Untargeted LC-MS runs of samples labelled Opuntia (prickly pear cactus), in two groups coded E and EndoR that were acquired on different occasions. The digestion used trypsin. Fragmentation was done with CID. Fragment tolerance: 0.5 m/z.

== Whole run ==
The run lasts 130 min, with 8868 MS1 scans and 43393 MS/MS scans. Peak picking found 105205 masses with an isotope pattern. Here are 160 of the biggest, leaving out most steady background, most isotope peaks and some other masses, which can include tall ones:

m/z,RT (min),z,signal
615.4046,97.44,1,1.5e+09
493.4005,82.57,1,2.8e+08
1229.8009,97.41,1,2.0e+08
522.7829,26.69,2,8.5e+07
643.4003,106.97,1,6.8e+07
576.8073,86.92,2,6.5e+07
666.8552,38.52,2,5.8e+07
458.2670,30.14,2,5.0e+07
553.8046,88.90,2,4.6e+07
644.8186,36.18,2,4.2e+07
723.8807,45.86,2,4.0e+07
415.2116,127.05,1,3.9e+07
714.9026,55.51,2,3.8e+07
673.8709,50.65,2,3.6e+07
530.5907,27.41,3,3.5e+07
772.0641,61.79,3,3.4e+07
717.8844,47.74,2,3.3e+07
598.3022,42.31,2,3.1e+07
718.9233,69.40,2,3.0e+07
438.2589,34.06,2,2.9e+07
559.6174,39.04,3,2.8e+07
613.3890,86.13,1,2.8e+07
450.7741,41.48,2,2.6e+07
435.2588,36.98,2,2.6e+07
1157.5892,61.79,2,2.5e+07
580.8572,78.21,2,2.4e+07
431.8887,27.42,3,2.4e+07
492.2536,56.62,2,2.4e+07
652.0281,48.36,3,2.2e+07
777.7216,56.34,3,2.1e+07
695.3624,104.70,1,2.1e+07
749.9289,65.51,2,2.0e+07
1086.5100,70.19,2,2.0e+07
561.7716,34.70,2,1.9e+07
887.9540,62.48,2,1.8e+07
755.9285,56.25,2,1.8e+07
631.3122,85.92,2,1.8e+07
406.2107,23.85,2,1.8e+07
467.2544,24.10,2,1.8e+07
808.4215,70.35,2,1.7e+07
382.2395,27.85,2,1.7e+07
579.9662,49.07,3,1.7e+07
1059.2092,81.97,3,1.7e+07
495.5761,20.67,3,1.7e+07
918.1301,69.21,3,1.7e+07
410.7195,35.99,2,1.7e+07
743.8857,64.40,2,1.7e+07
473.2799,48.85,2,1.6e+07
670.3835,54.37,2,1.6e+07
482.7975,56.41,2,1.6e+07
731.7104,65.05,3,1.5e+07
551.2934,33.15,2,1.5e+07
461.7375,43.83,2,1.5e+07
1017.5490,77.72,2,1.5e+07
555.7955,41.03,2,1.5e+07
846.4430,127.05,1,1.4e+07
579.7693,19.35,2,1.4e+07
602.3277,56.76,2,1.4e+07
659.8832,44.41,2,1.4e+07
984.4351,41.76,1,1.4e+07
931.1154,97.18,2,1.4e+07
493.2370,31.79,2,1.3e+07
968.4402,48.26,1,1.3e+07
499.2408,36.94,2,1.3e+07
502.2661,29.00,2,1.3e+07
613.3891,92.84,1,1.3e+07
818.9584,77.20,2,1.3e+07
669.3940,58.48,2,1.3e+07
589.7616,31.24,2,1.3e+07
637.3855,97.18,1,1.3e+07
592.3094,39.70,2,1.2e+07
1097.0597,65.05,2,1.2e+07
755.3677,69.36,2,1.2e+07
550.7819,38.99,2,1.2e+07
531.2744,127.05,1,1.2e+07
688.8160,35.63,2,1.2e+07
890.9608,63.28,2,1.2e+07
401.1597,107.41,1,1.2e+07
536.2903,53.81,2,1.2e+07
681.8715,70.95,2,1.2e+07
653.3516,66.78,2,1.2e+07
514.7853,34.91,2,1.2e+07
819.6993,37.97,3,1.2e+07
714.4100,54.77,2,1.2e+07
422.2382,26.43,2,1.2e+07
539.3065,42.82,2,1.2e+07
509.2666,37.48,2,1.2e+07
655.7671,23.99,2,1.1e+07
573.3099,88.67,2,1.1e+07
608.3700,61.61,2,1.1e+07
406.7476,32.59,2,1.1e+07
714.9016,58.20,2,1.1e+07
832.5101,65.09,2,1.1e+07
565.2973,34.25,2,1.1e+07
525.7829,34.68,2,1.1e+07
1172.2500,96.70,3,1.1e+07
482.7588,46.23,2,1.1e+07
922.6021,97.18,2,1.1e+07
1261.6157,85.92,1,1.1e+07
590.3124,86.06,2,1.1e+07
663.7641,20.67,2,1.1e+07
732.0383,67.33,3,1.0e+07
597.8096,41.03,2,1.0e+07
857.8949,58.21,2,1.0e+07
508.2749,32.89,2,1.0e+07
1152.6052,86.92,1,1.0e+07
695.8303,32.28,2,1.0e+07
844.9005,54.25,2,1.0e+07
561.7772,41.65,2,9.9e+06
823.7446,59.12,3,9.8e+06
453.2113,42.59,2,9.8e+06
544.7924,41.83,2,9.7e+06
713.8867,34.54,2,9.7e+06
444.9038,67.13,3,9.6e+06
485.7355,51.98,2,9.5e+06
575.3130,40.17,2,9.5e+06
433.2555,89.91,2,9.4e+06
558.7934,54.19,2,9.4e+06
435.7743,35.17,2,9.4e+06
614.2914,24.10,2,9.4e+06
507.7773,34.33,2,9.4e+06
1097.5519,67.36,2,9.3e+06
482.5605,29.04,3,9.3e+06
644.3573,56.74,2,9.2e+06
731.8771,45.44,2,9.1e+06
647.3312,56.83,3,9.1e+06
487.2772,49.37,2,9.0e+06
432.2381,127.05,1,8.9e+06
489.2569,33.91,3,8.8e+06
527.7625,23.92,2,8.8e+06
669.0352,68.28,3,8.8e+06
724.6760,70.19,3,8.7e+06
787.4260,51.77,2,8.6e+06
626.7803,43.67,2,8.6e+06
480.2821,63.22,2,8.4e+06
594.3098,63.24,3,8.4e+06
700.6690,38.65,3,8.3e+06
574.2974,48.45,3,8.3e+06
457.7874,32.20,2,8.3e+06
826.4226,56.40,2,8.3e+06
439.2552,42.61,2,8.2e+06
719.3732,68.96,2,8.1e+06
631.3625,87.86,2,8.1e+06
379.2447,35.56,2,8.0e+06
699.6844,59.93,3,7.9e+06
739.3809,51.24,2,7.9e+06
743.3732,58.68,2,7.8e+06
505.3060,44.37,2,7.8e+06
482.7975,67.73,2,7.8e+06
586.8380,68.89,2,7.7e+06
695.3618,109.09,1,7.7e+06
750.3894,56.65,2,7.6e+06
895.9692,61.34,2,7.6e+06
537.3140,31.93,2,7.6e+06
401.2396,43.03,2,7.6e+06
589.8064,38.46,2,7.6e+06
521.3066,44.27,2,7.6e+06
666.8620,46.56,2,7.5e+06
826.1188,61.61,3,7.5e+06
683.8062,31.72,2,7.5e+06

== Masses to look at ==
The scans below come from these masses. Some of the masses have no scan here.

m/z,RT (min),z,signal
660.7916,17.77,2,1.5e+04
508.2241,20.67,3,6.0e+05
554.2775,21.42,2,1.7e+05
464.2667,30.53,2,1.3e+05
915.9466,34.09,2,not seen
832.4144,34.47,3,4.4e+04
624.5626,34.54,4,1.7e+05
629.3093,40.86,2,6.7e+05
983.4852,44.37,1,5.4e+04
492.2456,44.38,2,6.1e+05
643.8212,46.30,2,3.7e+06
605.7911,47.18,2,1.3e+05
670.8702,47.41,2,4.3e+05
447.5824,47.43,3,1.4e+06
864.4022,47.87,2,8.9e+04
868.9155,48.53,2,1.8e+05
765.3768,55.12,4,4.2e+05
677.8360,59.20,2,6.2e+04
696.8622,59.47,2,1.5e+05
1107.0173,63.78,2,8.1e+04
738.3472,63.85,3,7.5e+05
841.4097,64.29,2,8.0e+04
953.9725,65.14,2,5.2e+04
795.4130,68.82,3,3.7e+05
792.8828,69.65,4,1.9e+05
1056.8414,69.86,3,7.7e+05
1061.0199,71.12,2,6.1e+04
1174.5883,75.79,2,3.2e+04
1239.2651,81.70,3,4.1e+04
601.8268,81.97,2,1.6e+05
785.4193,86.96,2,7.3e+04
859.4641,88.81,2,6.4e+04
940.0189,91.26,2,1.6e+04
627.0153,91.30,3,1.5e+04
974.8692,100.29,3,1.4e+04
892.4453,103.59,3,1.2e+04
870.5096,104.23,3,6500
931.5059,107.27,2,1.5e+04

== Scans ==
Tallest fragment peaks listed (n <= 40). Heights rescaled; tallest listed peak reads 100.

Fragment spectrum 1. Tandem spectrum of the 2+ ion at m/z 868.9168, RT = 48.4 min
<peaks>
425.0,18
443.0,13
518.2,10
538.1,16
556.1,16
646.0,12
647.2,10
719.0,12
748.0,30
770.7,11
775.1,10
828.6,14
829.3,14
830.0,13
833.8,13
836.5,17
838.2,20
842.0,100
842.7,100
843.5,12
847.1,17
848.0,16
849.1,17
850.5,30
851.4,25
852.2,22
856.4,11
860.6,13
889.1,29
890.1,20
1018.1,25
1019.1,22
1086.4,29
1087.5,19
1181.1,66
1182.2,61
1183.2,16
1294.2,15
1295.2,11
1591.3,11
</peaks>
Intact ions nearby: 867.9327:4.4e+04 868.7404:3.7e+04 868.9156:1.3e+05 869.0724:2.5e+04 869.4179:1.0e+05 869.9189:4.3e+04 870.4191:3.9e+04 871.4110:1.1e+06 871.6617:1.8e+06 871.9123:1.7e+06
Proposed sequence: EIAEIYENEQELEK 99%
Ion assignments: 425.0 = b4-H2O, 443.0 = b4, 518.2 = y4, 538.1 = b5-H2O, 556.1 = b5, 646.0 = y5, 719.0 = b6, 748.0 = y12++, 775.1 = y6, 830.0 = b7-H2O, 889.1 = y7, 890.1 = y7 iso1, 1018.1 = y8, 1181.1 = y9, 1182.2 = y9 iso1, 1294.2 = y10, 1295.2 = y10 iso1

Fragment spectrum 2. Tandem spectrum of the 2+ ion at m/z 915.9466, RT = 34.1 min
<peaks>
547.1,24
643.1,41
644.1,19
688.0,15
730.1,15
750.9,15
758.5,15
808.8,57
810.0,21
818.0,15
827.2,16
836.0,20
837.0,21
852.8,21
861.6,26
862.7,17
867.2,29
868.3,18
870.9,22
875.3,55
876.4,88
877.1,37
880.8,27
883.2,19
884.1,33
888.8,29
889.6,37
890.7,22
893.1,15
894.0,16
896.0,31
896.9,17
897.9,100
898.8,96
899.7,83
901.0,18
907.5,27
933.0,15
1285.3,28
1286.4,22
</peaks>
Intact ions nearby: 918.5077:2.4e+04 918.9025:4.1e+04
Proposed sequence: TLTAGEDQSNGNPASLAGK 90%
Ion assignments: 643.1 = y7, 644.1 = y7 iso1, 758.5 = y16++, 808.8 = y17++

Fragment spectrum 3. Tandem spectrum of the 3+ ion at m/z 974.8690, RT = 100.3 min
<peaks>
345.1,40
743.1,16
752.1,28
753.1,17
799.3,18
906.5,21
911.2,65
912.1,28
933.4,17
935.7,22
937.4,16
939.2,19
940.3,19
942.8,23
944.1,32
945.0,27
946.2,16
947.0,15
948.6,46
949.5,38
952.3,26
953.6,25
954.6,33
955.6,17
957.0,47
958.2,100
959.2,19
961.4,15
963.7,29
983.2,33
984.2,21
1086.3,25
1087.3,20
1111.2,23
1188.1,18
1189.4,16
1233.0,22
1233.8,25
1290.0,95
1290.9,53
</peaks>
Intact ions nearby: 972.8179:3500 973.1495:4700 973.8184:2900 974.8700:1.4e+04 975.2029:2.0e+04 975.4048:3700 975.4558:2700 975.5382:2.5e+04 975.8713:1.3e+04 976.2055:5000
Proposed sequence: LFNDYVPNPVLVIIDVQPEELGIPTK 60%; alternatively anything else 40%
Ion assignments: 345.1 = y3, 743.1 = b13++, 752.1 = b6, 753.1 = b6 iso1, 799.3 = b14++, 906.5 = b16++, 961.4 = b17-H2O++, 983.2 = y9, 984.2 = y9 iso1, 1086.3 = y20++, 1111.2 = y10, 1233.0 = b22++, 1290.0 = b23++

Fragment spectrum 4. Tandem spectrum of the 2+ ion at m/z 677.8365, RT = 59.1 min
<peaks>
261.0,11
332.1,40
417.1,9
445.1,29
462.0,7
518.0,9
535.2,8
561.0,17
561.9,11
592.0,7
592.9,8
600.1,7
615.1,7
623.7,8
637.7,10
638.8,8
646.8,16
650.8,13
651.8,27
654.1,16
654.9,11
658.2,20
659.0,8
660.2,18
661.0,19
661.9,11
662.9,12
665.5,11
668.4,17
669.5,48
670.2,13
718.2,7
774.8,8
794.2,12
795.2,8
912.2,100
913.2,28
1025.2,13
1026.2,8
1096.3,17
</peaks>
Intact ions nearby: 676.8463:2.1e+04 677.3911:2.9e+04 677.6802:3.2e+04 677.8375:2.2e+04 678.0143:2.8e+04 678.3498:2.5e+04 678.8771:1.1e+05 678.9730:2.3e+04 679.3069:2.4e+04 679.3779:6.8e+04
Proposed sequence: unknown

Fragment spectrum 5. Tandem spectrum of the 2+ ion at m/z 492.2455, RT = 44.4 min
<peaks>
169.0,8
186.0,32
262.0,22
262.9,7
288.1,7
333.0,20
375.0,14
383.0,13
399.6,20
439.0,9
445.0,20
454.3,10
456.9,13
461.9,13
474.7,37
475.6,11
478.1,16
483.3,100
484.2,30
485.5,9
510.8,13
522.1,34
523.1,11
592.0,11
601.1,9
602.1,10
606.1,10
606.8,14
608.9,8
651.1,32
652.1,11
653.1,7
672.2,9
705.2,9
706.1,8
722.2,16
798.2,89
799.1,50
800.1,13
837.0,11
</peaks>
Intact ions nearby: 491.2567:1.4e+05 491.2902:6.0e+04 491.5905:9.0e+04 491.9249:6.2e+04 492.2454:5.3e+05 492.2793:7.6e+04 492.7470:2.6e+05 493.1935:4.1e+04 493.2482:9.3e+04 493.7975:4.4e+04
Proposed sequence: ANFEFIDK 99%
Ion assignments: 169.0 = b2-NH3, 186.0 = b2, 262.0 = y2, 333.0 = b3, 375.0 = y3, 399.6 = y6++, 445.0 = b4-NH3, 456.9 = y7++, 461.9 = b4, 483.3 = parent-H2O++, 522.1 = y4, 523.1 = y4 iso1, 592.0 = b5-NH3, 608.9 = b5, 651.1 = y5, 652.1 = y5 iso1, 705.2 = b6-NH3, 722.2 = b6, 798.2 = y6, 799.1 = y6 iso1, 837.0 = b7

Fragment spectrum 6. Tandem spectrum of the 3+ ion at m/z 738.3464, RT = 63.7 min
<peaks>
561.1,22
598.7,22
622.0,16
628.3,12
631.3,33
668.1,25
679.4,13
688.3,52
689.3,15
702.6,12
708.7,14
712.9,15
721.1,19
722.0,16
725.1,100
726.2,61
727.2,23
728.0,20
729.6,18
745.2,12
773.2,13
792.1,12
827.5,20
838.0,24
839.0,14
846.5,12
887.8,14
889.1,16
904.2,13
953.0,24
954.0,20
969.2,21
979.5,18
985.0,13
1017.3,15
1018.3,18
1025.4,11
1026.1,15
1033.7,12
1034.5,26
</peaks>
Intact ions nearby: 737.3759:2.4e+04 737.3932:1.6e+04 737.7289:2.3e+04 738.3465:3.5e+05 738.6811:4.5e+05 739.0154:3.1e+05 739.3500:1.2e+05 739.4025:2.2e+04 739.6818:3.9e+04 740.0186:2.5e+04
Proposed sequence: KEFGVDDLLNEDLGNDYEK 99%
Ion assignments: 561.1 = b5, 598.7 = y10++, 668.1 = y5, 688.3 = b12++, 725.1 = y6, 726.2 = y6 iso1, 745.2 = b13++, 773.2 = b14++ or b7-H2O, 887.8 = b16++, 904.2 = b8, 969.2 = b17++ or y17-H2O++, 1017.3 = b9, 1033.7 = b18++ or y18-H2O++

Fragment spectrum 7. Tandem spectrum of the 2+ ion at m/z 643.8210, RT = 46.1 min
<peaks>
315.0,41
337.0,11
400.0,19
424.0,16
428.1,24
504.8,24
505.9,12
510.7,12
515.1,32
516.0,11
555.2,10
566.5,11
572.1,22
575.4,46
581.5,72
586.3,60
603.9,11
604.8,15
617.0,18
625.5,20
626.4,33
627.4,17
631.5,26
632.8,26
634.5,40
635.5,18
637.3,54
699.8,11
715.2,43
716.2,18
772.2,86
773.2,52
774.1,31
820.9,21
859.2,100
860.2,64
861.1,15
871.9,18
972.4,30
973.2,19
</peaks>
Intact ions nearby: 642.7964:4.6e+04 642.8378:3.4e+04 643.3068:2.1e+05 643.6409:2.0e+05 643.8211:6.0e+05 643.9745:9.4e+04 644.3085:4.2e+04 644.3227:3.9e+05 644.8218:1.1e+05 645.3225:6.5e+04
Proposed sequence: GPC(cam)LSGPIC(cam)GLR 99%
Ion assignments: 315.0 = b3, 400.0 = a4, 428.1 = b4, 515.1 = b5, 516.0 = b5 iso1, 566.5 = y10++, 572.1 = b6, 634.5 = parent-H2O++, 715.2 = y6, 716.2 = y6 iso1, 772.2 = y7, 773.2 = y7 iso1, 859.2 = y8, 860.2 = y8 iso1, 972.4 = y9, 973.2 = y9 iso1

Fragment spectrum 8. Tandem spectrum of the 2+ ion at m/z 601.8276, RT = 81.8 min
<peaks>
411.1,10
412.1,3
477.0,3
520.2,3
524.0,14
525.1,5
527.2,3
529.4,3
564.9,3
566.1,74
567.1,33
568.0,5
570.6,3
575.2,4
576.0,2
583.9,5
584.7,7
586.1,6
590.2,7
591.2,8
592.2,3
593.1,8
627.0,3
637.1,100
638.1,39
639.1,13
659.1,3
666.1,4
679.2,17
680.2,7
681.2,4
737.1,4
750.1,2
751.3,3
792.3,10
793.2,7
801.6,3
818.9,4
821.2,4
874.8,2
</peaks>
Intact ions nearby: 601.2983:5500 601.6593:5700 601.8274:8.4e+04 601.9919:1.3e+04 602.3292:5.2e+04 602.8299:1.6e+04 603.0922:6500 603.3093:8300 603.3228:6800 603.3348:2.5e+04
Proposed sequence: no reliable match

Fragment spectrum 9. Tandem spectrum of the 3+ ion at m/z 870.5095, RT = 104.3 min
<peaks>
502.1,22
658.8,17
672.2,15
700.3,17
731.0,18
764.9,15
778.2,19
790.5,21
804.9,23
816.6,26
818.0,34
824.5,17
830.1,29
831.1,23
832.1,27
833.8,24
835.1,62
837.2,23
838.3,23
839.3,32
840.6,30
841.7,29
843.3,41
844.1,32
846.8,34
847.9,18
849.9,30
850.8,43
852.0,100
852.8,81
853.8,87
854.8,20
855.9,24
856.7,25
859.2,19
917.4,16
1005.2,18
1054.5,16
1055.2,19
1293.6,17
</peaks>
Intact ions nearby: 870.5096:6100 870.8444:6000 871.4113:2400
Proposed sequence: AAILDTALLQALVLTGQSSAAVELLK 60%; alternatively anything else 40%
Ion assignments: 658.8 = y13++, 764.9 = y15++, 846.8 = b17++, 917.4 = y9, 1005.2 = b21++, 1293.6 = b13

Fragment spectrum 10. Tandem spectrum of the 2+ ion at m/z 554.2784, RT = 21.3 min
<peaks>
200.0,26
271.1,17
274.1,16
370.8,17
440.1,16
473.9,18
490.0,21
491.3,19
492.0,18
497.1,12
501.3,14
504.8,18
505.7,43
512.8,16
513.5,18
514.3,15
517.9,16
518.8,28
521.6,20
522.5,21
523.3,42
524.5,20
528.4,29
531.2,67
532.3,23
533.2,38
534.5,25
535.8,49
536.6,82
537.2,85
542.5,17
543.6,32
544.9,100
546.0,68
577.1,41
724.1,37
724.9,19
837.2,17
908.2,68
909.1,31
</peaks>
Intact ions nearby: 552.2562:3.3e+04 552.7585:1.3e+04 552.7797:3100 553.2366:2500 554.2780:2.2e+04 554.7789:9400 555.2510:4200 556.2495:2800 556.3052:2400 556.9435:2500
Proposed sequence: AQALM(ox)SSEVR 99%
Ion assignments: 200.0 = b2, 271.1 = b3, 274.1 = y2, 490.0 = y4, 518.8 = y9++, 531.2 = b5, 532.3 = b5 iso1, 544.9 = parent-H2O++, 577.1 = y5, 724.1 = y6, 724.9 = y6 iso1, 837.2 = y7, 908.2 = y8, 909.1 = y8 iso1

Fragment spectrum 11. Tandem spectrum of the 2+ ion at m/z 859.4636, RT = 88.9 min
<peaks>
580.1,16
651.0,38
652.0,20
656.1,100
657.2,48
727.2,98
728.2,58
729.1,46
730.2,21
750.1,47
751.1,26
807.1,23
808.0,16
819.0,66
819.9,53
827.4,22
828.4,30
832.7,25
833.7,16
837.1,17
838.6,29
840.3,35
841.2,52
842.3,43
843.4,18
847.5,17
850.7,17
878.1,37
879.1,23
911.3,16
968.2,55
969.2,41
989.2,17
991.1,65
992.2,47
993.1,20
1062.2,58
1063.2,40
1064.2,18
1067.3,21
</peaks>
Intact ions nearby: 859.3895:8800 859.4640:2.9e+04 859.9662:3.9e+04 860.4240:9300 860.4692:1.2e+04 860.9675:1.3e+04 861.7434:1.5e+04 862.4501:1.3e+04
Proposed sequence: (fo)-YAM(ox)LGAVGAIAPEILGK 85%; alternatively anything else 15%
Ion assignments: 580.1 = b5, 651.0 = b6, 652.0 = b6 iso1, 656.1 = y6, 657.2 = y6 iso1, 727.2 = y7, 728.2 = y7 iso1, 750.1 = b7, 751.1 = b7 iso1, 807.1 = b8, 840.3 = y8, 878.1 = b9, 879.1 = b9 iso1, 911.3 = y9, 968.2 = y10, 969.2 = y10 iso1, 1062.2 = b11, 1063.2 = b11 iso1, 1067.3 = y11

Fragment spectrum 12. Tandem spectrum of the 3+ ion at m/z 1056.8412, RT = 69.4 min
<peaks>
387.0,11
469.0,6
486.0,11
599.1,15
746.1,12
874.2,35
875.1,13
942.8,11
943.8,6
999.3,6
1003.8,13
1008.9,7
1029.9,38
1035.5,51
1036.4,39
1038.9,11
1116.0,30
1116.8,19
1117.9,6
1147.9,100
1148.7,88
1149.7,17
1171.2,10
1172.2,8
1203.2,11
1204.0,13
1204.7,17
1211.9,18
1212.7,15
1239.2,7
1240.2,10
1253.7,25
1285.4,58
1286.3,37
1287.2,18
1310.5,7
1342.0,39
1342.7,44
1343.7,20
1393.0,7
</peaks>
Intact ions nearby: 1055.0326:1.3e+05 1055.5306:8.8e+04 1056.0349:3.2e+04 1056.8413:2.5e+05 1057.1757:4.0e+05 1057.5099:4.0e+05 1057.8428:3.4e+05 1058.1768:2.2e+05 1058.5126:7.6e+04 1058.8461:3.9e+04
Proposed sequence: C(cam)PEVLFQPSLIGM(ox)EAAGIHETTYNSIM(ox)K 65%; alternatively C(cam)PEVLFQPSIIGM(ox)EAAGIHETTYNSIM(ox)K 25%
The sequence fits with Ile and with Leu.
Ion assignments (best match): 387.0 = b3, 469.0 = b4-NH3, 486.0 = b4, 599.1 = b5, 746.1 = b6, 874.2 = b7, 875.1 = b7 iso1, 942.8 = y17++, 999.3 = y18++, 1003.8 = y27+++, 1147.9 = y21++, 1171.2 = b10, 1172.2 = b10 iso1, 1203.2 = y22-H2O++, 1211.9 = y22++, 1285.4 = y23++, 1342.0 = y24++

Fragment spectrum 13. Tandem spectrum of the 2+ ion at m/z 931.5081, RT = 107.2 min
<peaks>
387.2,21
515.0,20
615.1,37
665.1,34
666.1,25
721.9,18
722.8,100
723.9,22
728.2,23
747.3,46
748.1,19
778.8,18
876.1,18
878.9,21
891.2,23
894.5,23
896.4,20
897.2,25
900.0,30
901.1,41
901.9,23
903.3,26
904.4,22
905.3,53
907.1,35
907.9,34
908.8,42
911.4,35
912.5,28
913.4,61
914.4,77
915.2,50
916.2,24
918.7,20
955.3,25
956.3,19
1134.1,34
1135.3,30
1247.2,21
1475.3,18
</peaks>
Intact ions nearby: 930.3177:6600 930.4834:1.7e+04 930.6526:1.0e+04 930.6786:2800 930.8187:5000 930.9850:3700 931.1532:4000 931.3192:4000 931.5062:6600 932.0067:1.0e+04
Proposed sequence: (pyro)-QADAPQEALQVLDIVLR 90%
Ion assignments: 387.2 = y3, 615.1 = y5, 722.8 = b7, 723.9 = b7 iso1, 728.2 = y6, 747.3 = y13++, 876.1 = y16++, 907.1 = b9, 955.3 = y8, 956.3 = y8 iso1, 1134.1 = b11, 1247.2 = b12, 1475.3 = b14

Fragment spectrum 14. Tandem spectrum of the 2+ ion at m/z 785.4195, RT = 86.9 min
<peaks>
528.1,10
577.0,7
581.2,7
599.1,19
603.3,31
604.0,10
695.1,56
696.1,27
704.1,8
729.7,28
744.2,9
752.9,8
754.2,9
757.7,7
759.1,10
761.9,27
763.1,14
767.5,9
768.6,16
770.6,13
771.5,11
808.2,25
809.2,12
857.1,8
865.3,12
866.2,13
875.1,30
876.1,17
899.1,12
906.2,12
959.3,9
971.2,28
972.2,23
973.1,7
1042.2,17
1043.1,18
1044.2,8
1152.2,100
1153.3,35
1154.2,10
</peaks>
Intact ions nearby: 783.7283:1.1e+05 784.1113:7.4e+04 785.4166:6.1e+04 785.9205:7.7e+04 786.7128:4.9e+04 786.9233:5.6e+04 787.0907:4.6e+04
Proposed sequence: SLVDIAYIPFFER 70%; alternatively anything else 30%
Ion assignments: 528.1 = b5, 599.1 = b6, 695.1 = y5, 696.1 = y5 iso1, 744.2 = b7-H2O, 808.2 = y6, 809.2 = y6 iso1, 857.1 = b8-H2O, 875.1 = b8, 876.1 = b8 iso1, 971.2 = y7, 1042.2 = y8

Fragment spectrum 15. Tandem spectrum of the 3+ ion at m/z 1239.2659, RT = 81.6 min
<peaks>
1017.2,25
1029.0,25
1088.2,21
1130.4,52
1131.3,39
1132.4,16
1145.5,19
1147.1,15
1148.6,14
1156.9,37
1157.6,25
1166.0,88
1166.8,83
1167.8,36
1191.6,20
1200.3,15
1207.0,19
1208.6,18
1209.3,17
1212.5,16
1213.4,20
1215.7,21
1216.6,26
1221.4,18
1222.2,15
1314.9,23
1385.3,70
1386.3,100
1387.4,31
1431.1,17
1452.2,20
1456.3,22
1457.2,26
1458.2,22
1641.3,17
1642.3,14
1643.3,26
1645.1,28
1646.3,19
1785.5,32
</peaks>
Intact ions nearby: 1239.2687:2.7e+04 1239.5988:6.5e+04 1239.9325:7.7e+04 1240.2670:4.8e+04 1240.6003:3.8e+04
Proposed sequence: VM(ox)TILDVLSNHSVDEEYLGQAPEASWEEEPAIK 60%; alternatively anything else 40%
Ion assignments: 1088.2 = y9 or y19++, 1130.4 = b20++, 1156.9 = y31+++ or b21-H2O++, 1166.0 = b21++, 1221.4 = b11-H2O, 1222.2 = b11-H2O iso1, 1314.9 = b24++, 1385.3 = y12, 1456.3 = y13, 1641.3 = y15, 1642.3 = y15 iso1, 1645.1 = b29++, 1785.5 = b32++

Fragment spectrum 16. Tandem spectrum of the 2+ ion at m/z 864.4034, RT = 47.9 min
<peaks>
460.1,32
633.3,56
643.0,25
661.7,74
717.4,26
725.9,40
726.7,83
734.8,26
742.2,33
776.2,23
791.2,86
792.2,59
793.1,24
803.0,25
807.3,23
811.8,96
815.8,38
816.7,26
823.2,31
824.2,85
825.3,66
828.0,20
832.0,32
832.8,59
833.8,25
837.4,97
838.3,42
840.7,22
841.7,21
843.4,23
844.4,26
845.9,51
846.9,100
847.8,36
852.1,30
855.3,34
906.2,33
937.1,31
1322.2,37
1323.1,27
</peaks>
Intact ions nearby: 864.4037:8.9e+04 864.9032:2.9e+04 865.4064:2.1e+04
Proposed sequence: LYEGPM(ox)DDPYATAIR 75%; alternatively anything else 25%
Ion assignments: 460.1 = y4, 633.3 = y11++, 661.7 = y12++, 726.7 = y13++, 791.2 = y7, 855.3 = parent-H2O++, 906.2 = y8, 937.1 = b8

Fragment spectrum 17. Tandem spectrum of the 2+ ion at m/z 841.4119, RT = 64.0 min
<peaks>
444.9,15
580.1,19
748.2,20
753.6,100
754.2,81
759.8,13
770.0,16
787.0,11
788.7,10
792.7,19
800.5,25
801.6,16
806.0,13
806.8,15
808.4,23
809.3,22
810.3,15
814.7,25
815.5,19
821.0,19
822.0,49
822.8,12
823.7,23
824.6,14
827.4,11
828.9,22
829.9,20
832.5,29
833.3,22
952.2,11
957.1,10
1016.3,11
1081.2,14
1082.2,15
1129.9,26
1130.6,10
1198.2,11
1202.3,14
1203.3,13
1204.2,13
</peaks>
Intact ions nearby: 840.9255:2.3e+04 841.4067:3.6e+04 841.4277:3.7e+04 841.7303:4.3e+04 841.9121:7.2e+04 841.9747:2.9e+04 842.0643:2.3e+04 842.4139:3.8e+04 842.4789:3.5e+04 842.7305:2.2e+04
Proposed sequence: VSLATEFM(ox)YNYLSK 60%; alternatively anything else 40%
Ion assignments: 832.5 = parent-H2O++

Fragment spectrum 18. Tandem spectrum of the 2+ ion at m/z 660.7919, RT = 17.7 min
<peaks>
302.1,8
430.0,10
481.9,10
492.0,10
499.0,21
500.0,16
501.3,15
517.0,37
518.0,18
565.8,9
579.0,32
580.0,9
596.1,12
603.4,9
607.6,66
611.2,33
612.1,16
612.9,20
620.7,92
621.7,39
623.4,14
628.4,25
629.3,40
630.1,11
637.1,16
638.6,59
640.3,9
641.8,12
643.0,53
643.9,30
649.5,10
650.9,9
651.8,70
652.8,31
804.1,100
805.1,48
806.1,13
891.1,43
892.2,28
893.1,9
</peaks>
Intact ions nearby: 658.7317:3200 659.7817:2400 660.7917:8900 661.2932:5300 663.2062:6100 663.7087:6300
Proposed sequence: DGEQSPGASM(ox)TPK 99%
Ion assignments: 302.1 = b3, 430.0 = b4, 492.0 = y4, 499.0 = b5-H2O, 517.0 = b5, 579.0 = y5, 580.0 = y5 iso1, 596.1 = b6-H2O, 603.4 = y12++, 651.8 = parent-H2O++, 804.1 = y8, 805.1 = y8 iso1, 891.1 = y9, 892.2 = y9 iso1

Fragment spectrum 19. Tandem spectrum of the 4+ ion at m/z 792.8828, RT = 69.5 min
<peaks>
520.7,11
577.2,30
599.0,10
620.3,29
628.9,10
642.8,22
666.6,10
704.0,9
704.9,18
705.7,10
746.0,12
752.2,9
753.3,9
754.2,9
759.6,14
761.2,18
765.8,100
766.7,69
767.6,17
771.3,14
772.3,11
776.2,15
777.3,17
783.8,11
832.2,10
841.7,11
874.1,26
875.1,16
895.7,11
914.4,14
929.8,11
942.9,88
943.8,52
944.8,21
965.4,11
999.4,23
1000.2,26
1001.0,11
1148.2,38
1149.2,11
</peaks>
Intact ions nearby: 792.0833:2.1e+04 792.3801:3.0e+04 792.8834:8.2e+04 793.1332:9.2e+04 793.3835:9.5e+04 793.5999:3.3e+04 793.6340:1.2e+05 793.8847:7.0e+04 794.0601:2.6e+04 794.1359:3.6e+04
Proposed sequence: C(cam)PEVLFQPSLIGM(ox)EAAGIHETTYNSIM(ox)K 65%; alternatively C(cam)PEVLFQPSIIGM(ox)EAAGIHETTYNSIM(ox)K 25%
The sequence fits with Ile and with Leu.
Ion assignments (best match): 599.0 = b5, 620.3 = y10++, 666.6 = y18+++, 746.0 = b6, 765.8 = y21+++, 771.3 = y6, 776.2 = y14++, 874.1 = b7, 875.1 = b7 iso1, 914.4 = y16++, 942.9 = y17++, 965.4 = b18++, 999.4 = y18++, 1148.2 = y21++

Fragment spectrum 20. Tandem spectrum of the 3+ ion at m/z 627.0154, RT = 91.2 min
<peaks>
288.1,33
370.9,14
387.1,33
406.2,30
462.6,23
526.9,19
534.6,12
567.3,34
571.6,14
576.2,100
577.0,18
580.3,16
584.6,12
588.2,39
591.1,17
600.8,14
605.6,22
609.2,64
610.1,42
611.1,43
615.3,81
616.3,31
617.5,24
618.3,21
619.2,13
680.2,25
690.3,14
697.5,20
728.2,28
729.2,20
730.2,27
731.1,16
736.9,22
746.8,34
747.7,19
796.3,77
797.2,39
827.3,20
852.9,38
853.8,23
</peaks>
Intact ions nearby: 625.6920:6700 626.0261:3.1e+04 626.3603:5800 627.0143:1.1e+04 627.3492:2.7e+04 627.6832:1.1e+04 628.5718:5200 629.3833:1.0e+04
Compared with scan 13, this peptide measures about 17.02 Da heavier. Shared peaks include scan 13's y3, y5 and y6.
Proposed sequence: QADAPQEALQVLDIVLR 99%
Ion assignments: 288.1 = y2, 387.1 = y3, 406.2 = b8++, 462.6 = b9++, 526.9 = b10++, 534.6 = y9++, 567.3 = b11-H2O++, 576.2 = b11++, 611.1 = b6, 615.3 = y5, 616.3 = y5 iso1, 728.2 = y6, 746.8 = b14++, 796.3 = b15++, 827.3 = y7, 852.9 = b16++

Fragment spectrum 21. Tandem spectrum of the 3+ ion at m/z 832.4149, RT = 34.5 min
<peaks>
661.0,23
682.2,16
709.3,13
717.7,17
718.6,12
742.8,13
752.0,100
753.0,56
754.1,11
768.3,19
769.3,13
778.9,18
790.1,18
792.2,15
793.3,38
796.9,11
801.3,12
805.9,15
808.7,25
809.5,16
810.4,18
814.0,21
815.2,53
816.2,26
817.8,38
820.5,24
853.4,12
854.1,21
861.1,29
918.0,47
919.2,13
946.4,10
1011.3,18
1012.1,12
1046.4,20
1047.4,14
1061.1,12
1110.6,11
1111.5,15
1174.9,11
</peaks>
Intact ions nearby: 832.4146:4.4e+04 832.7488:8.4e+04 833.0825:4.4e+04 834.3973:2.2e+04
Proposed sequence: KAEAEHEVVPTATATVAEGEAQEK 99%
Ion assignments: 661.0 = y6, 682.2 = b13++, 717.7 = b14++, 752.0 = y15++, 768.3 = b15++, 790.1 = y7, 801.3 = y16++, 817.8 = b16++, 853.4 = b17++, 861.1 = y8, 918.0 = b18++, 946.4 = b19++, 1046.4 = b21++, 1061.1 = y10, 1110.6 = b22++, 1174.9 = b23++ or y23-H2O++

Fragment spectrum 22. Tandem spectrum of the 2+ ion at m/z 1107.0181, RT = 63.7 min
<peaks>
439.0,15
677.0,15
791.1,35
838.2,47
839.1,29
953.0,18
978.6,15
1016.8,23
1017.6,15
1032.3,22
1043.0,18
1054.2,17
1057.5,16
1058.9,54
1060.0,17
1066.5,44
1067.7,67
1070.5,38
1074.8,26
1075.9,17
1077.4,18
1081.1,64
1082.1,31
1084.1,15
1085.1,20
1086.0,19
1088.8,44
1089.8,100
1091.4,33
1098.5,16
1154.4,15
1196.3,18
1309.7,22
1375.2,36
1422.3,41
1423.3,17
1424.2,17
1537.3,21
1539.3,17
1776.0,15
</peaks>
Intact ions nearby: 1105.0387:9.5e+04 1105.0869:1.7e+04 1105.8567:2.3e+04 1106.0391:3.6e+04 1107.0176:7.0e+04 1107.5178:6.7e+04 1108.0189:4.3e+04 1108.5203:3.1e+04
Proposed sequence: KEFGVDDLLNEDLGNDYEK 99%
Ion assignments: 439.0 = y3, 791.1 = b7, 838.2 = y7, 839.1 = y7 iso1, 953.0 = y8, 978.6 = y17++, 1043.0 = y18++, 1082.1 = y9, 1098.5 = parent-NH3++, 1196.3 = y10, 1375.2 = b12, 1422.3 = y12, 1423.3 = y12 iso1, 1537.3 = y13

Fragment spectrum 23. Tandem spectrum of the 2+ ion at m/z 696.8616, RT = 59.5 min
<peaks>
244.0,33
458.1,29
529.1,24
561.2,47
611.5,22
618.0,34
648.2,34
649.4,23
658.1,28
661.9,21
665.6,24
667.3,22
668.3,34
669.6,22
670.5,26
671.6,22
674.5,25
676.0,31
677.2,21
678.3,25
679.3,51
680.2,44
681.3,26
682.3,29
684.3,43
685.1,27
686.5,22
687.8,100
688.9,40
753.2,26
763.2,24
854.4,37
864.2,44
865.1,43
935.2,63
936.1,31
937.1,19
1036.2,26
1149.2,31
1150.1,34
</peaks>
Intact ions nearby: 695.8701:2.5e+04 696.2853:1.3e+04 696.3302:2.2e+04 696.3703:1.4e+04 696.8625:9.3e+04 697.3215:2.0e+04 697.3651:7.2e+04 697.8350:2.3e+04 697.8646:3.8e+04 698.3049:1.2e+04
Proposed sequence: ASLWATDYQLPK 99%
Ion assignments: 244.0 = y2 or a3, 458.1 = b4, 529.1 = b5, 561.2 = y9++, 618.0 = y10++, 648.2 = y5, 687.8 = parent-H2O++, 763.2 = y6, 864.2 = y7, 935.2 = y8, 936.1 = y8 iso1, 1036.2 = b9, 1149.2 = b10

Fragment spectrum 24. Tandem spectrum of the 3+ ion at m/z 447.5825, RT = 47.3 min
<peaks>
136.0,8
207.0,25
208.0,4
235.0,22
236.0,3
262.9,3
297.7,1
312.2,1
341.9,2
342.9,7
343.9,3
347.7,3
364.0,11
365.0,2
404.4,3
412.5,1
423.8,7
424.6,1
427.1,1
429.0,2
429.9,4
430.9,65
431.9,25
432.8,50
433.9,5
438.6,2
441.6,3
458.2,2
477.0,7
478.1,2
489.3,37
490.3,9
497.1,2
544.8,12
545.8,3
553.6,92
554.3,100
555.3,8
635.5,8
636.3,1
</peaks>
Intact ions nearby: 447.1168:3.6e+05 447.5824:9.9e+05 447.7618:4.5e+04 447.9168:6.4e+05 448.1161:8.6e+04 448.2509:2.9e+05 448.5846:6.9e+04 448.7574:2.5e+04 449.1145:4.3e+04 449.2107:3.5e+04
Proposed sequence: AYELGLATHLPR 99%
Ion assignments: 136.0 = imm Y, 207.0 = a2, 235.0 = b2, 347.7 = y6++, 364.0 = b3, 365.0 = b3 iso1, 404.4 = y7++, 432.8 = y8++, 441.6 = parent-H2O+++, 477.0 = b4, 478.1 = b4 iso1, 489.3 = y9++, 544.8 = y10-H2O++, 554.3 = y10++, 635.5 = y11++

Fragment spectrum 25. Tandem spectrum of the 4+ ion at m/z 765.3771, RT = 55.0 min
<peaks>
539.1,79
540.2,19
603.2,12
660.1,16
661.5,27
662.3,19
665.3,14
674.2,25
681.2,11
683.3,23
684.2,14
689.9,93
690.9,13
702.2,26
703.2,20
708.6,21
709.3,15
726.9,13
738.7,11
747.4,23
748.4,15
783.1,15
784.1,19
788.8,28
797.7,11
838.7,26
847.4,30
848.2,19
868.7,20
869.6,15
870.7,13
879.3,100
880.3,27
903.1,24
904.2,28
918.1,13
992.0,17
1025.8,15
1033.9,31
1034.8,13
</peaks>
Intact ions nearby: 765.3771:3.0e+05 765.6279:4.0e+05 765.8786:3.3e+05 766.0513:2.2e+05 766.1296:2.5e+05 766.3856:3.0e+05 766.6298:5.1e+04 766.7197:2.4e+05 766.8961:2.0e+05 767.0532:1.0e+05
Proposed sequence: M(ox)HLSATDYGPYLQNEPSPLHTTTLVEK 90%
Ion assignments: 683.3 = b12++, 689.9 = y18+++, 747.4 = b13++, 847.4 = y15++, 904.2 = y16++, 1033.9 = y18++

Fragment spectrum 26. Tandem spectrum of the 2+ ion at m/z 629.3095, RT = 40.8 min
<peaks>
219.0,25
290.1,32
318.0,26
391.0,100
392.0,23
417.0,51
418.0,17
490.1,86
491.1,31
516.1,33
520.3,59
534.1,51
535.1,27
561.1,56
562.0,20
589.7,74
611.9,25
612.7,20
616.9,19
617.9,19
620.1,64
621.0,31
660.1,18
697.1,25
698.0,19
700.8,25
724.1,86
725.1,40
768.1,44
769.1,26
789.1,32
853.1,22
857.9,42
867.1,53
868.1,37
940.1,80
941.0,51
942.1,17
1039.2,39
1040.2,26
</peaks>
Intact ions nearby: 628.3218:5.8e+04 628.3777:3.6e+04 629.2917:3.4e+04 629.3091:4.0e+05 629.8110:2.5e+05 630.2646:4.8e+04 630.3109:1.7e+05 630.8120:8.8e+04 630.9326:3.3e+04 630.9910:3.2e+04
Proposed sequence: AFVSEYAVTDR 99%
Ion assignments: 219.0 = b2, 290.1 = y2 or a3, 318.0 = b3, 391.0 = y3, 392.0 = y3 iso1, 490.1 = y4, 491.1 = y4 iso1, 516.1 = b5-H2O, 520.3 = y9++, 534.1 = b5, 561.1 = y5, 562.0 = y5 iso1, 620.1 = parent-H2O++, 697.1 = b6, 724.1 = y6, 725.1 = y6 iso1, 768.1 = b7, 769.1 = b7 iso1, 853.1 = y7, 867.1 = b8, 868.1 = b8 iso1, 940.1 = y8, 941.0 = y8 iso1, 1039.2 = y9, 1040.2 = y9 iso1

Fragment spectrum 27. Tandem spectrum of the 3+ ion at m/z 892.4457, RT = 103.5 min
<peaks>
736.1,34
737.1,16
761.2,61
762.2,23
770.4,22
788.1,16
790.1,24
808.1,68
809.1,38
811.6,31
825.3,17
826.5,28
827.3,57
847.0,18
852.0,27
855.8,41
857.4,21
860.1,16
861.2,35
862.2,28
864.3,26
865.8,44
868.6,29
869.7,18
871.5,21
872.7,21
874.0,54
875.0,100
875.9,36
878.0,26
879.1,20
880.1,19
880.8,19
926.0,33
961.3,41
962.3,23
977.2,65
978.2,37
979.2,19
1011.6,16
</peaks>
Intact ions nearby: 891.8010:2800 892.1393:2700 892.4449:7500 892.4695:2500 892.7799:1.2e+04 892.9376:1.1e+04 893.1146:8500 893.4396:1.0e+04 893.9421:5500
Proposed sequence: (fo)-AAAAAGLTVAEVTGSNVVSVAEDELM(ox)R 35%; alternatively anything else 65%
Ion assignments: 808.1 = y6, 809.1 = y6 iso1, 825.3 = b10, 926.0 = y17++, 961.3 = y18++

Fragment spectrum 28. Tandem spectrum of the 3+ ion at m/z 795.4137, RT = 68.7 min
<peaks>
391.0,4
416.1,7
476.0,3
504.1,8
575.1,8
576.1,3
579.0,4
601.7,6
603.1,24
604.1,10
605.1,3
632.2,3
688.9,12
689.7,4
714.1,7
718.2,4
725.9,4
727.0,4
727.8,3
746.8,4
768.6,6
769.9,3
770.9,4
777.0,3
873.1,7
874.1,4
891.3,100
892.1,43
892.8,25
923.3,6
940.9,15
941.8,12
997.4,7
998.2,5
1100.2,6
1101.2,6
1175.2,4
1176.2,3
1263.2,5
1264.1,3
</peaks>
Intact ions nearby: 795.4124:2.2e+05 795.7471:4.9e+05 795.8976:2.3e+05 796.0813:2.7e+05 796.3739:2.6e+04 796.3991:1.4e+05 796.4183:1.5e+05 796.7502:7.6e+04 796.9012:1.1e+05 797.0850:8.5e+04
Proposed sequence: FGWIVPAYTM(ox)PPNAEHVAVLR 90%
Ion assignments: 391.0 = b3, 504.1 = b4, 575.1 = a5, 601.7 = y11++, 603.1 = b5, 604.1 = b5 iso1, 688.9 = b12++, 725.9 = y13++, 891.3 = y16++, 940.9 = y17++, 997.4 = y18++

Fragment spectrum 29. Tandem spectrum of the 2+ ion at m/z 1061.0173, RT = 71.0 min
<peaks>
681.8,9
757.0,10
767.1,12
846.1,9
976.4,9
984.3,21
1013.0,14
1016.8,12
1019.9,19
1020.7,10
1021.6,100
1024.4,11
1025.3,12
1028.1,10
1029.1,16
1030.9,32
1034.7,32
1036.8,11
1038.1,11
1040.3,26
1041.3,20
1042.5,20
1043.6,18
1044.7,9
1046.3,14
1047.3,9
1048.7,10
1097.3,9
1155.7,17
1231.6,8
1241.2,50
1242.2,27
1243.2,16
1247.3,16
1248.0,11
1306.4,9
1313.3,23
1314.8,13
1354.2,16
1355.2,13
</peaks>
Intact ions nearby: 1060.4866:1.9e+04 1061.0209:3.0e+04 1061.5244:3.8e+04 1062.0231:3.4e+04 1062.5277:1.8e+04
Proposed sequence: YFDNNLIGSINLYQTM(ox)AK 25%; alternatively anything else 75%
Ion assignments: 757.0 = y6, 767.1 = b6, 984.3 = y8, 1024.4 = b9, 1097.3 = y9, 1241.2 = y11, 1242.2 = y11 iso1

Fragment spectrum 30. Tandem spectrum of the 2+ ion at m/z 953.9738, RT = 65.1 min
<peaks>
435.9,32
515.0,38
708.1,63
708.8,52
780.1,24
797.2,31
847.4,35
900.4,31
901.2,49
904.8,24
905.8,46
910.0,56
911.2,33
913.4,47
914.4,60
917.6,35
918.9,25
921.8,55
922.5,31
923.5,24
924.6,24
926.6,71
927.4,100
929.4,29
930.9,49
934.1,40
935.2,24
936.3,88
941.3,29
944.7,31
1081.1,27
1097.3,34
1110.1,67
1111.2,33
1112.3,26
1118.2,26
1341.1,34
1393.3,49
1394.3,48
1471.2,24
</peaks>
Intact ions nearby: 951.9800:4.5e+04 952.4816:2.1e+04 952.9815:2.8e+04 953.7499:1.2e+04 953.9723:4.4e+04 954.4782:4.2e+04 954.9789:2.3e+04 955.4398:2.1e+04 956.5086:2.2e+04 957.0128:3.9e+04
Proposed sequence: GNVELGNITVDM(ox)VLGGM(ox)R 90%
Ion assignments: 435.9 = y4, 780.1 = b8-NH3, 797.2 = b8, 910.0 = y8, 944.7 = parent-H2O++, 1110.1 = y10, 1111.2 = y10 iso1

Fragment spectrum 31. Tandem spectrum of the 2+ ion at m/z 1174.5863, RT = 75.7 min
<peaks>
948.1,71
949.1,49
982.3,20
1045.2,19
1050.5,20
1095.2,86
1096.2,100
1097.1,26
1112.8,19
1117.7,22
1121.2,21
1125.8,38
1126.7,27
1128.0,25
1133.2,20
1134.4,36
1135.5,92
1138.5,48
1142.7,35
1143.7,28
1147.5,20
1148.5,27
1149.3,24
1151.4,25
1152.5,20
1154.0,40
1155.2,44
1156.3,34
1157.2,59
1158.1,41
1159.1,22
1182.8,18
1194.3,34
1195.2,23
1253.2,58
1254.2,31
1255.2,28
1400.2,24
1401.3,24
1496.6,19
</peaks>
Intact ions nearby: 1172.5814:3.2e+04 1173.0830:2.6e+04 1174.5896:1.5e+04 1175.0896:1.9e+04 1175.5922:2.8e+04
Proposed sequence: no confident match

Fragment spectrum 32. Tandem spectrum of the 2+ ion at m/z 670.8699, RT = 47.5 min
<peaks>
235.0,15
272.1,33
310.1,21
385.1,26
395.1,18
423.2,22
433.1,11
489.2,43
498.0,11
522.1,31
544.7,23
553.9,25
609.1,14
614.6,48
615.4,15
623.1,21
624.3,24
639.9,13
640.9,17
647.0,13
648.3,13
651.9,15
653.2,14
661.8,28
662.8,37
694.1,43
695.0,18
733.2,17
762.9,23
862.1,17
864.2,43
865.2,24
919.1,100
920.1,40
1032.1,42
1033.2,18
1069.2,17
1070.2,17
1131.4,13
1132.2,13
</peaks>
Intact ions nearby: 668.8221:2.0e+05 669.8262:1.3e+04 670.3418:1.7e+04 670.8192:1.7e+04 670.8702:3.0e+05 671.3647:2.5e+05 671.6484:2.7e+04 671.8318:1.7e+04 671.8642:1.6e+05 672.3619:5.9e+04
The same neutral mass as scan 24, at another charge and at about the same time. Recurring here: scan 24's b2, y9++ and y10++.
Proposed sequence: AYELGLATHLPR 99%
Ion assignments: 235.0 = b2, 272.1 = y2, 385.1 = y3, 489.2 = y9++, 522.1 = y4, 553.9 = y10++, 623.1 = y5, 647.0 = b6, 661.8 = parent-H2O++, 662.8 = parent-NH3++, 694.1 = y6, 695.0 = y6 iso1, 864.2 = y8, 865.2 = y8 iso1, 1069.2 = b10

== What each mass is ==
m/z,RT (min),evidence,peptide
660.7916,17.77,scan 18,DGEQSPGASM(ox)TPK
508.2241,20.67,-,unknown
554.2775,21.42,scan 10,AQALM(ox)SSEVR
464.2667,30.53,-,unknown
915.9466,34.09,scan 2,TLTAGEDQSNGNPASLAGK
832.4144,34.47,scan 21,KAEAEHEVVPTATATVAEGEAQEK
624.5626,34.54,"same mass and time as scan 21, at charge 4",KAEAEHEVVPTATATVAEGEAQEK
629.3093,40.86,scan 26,AFVSEYAVTDR
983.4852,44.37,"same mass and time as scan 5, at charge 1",ANFEFIDK
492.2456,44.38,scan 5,ANFEFIDK
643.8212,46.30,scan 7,GPC(cam)LSGPIC(cam)GLR
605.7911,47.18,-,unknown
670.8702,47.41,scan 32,AYELGLATHLPR
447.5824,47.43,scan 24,AYELGLATHLPR
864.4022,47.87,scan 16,LYEGPM(ox)DDPYATAIR (uncertain)
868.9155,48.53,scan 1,EIAEIYENEQELEK
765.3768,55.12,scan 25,M(ox)HLSATDYGPYLQNEPSPLHTTTLVEK
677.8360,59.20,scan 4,unknown
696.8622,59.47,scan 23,ASLWATDYQLPK
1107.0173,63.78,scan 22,KEFGVDDLLNEDLGNDYEK
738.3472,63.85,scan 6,KEFGVDDLLNEDLGNDYEK
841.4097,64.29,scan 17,VSLATEFM(ox)YNYLSK (uncertain)
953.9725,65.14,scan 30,GNVELGNITVDM(ox)VLGGM(ox)R
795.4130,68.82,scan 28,FGWIVPAYTM(ox)PPNAEHVAVLR
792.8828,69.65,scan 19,C(cam)PEVLFQPSLIGM(ox)EAAGIHETTYNSIM(ox)K (I or L uncertain)
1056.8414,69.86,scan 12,C(cam)PEVLFQPSLIGM(ox)EAAGIHETTYNSIM(ox)K (I or L uncertain)
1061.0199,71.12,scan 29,YFDNNLIGSINLYQTM(ox)AK (only a guess)
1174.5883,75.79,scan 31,unknown
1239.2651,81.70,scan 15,VM(ox)TILDVLSNHSVDEEYLGQAPEASWEEEPAIK (uncertain)
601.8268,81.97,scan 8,unknown
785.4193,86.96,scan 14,SLVDIAYIPFFER (uncertain)
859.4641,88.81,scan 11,(fo)-YAM(ox)LGAVGAIAPEILGK
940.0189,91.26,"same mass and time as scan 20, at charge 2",QADAPQEALQVLDIVLR
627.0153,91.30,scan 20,QADAPQEALQVLDIVLR
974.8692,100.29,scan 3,LFNDYVPNPVLVIIDVQPEELGIPTK (uncertain)
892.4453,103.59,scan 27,(fo)-AAAAAGLTVAEVTGSNVVSVAEDELM(ox)R (only a guess)
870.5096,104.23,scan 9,AAILDTALLQALVLTGQSSAAVELLK (uncertain)
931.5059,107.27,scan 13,(pyro)-QADAPQEALQVLDIVLR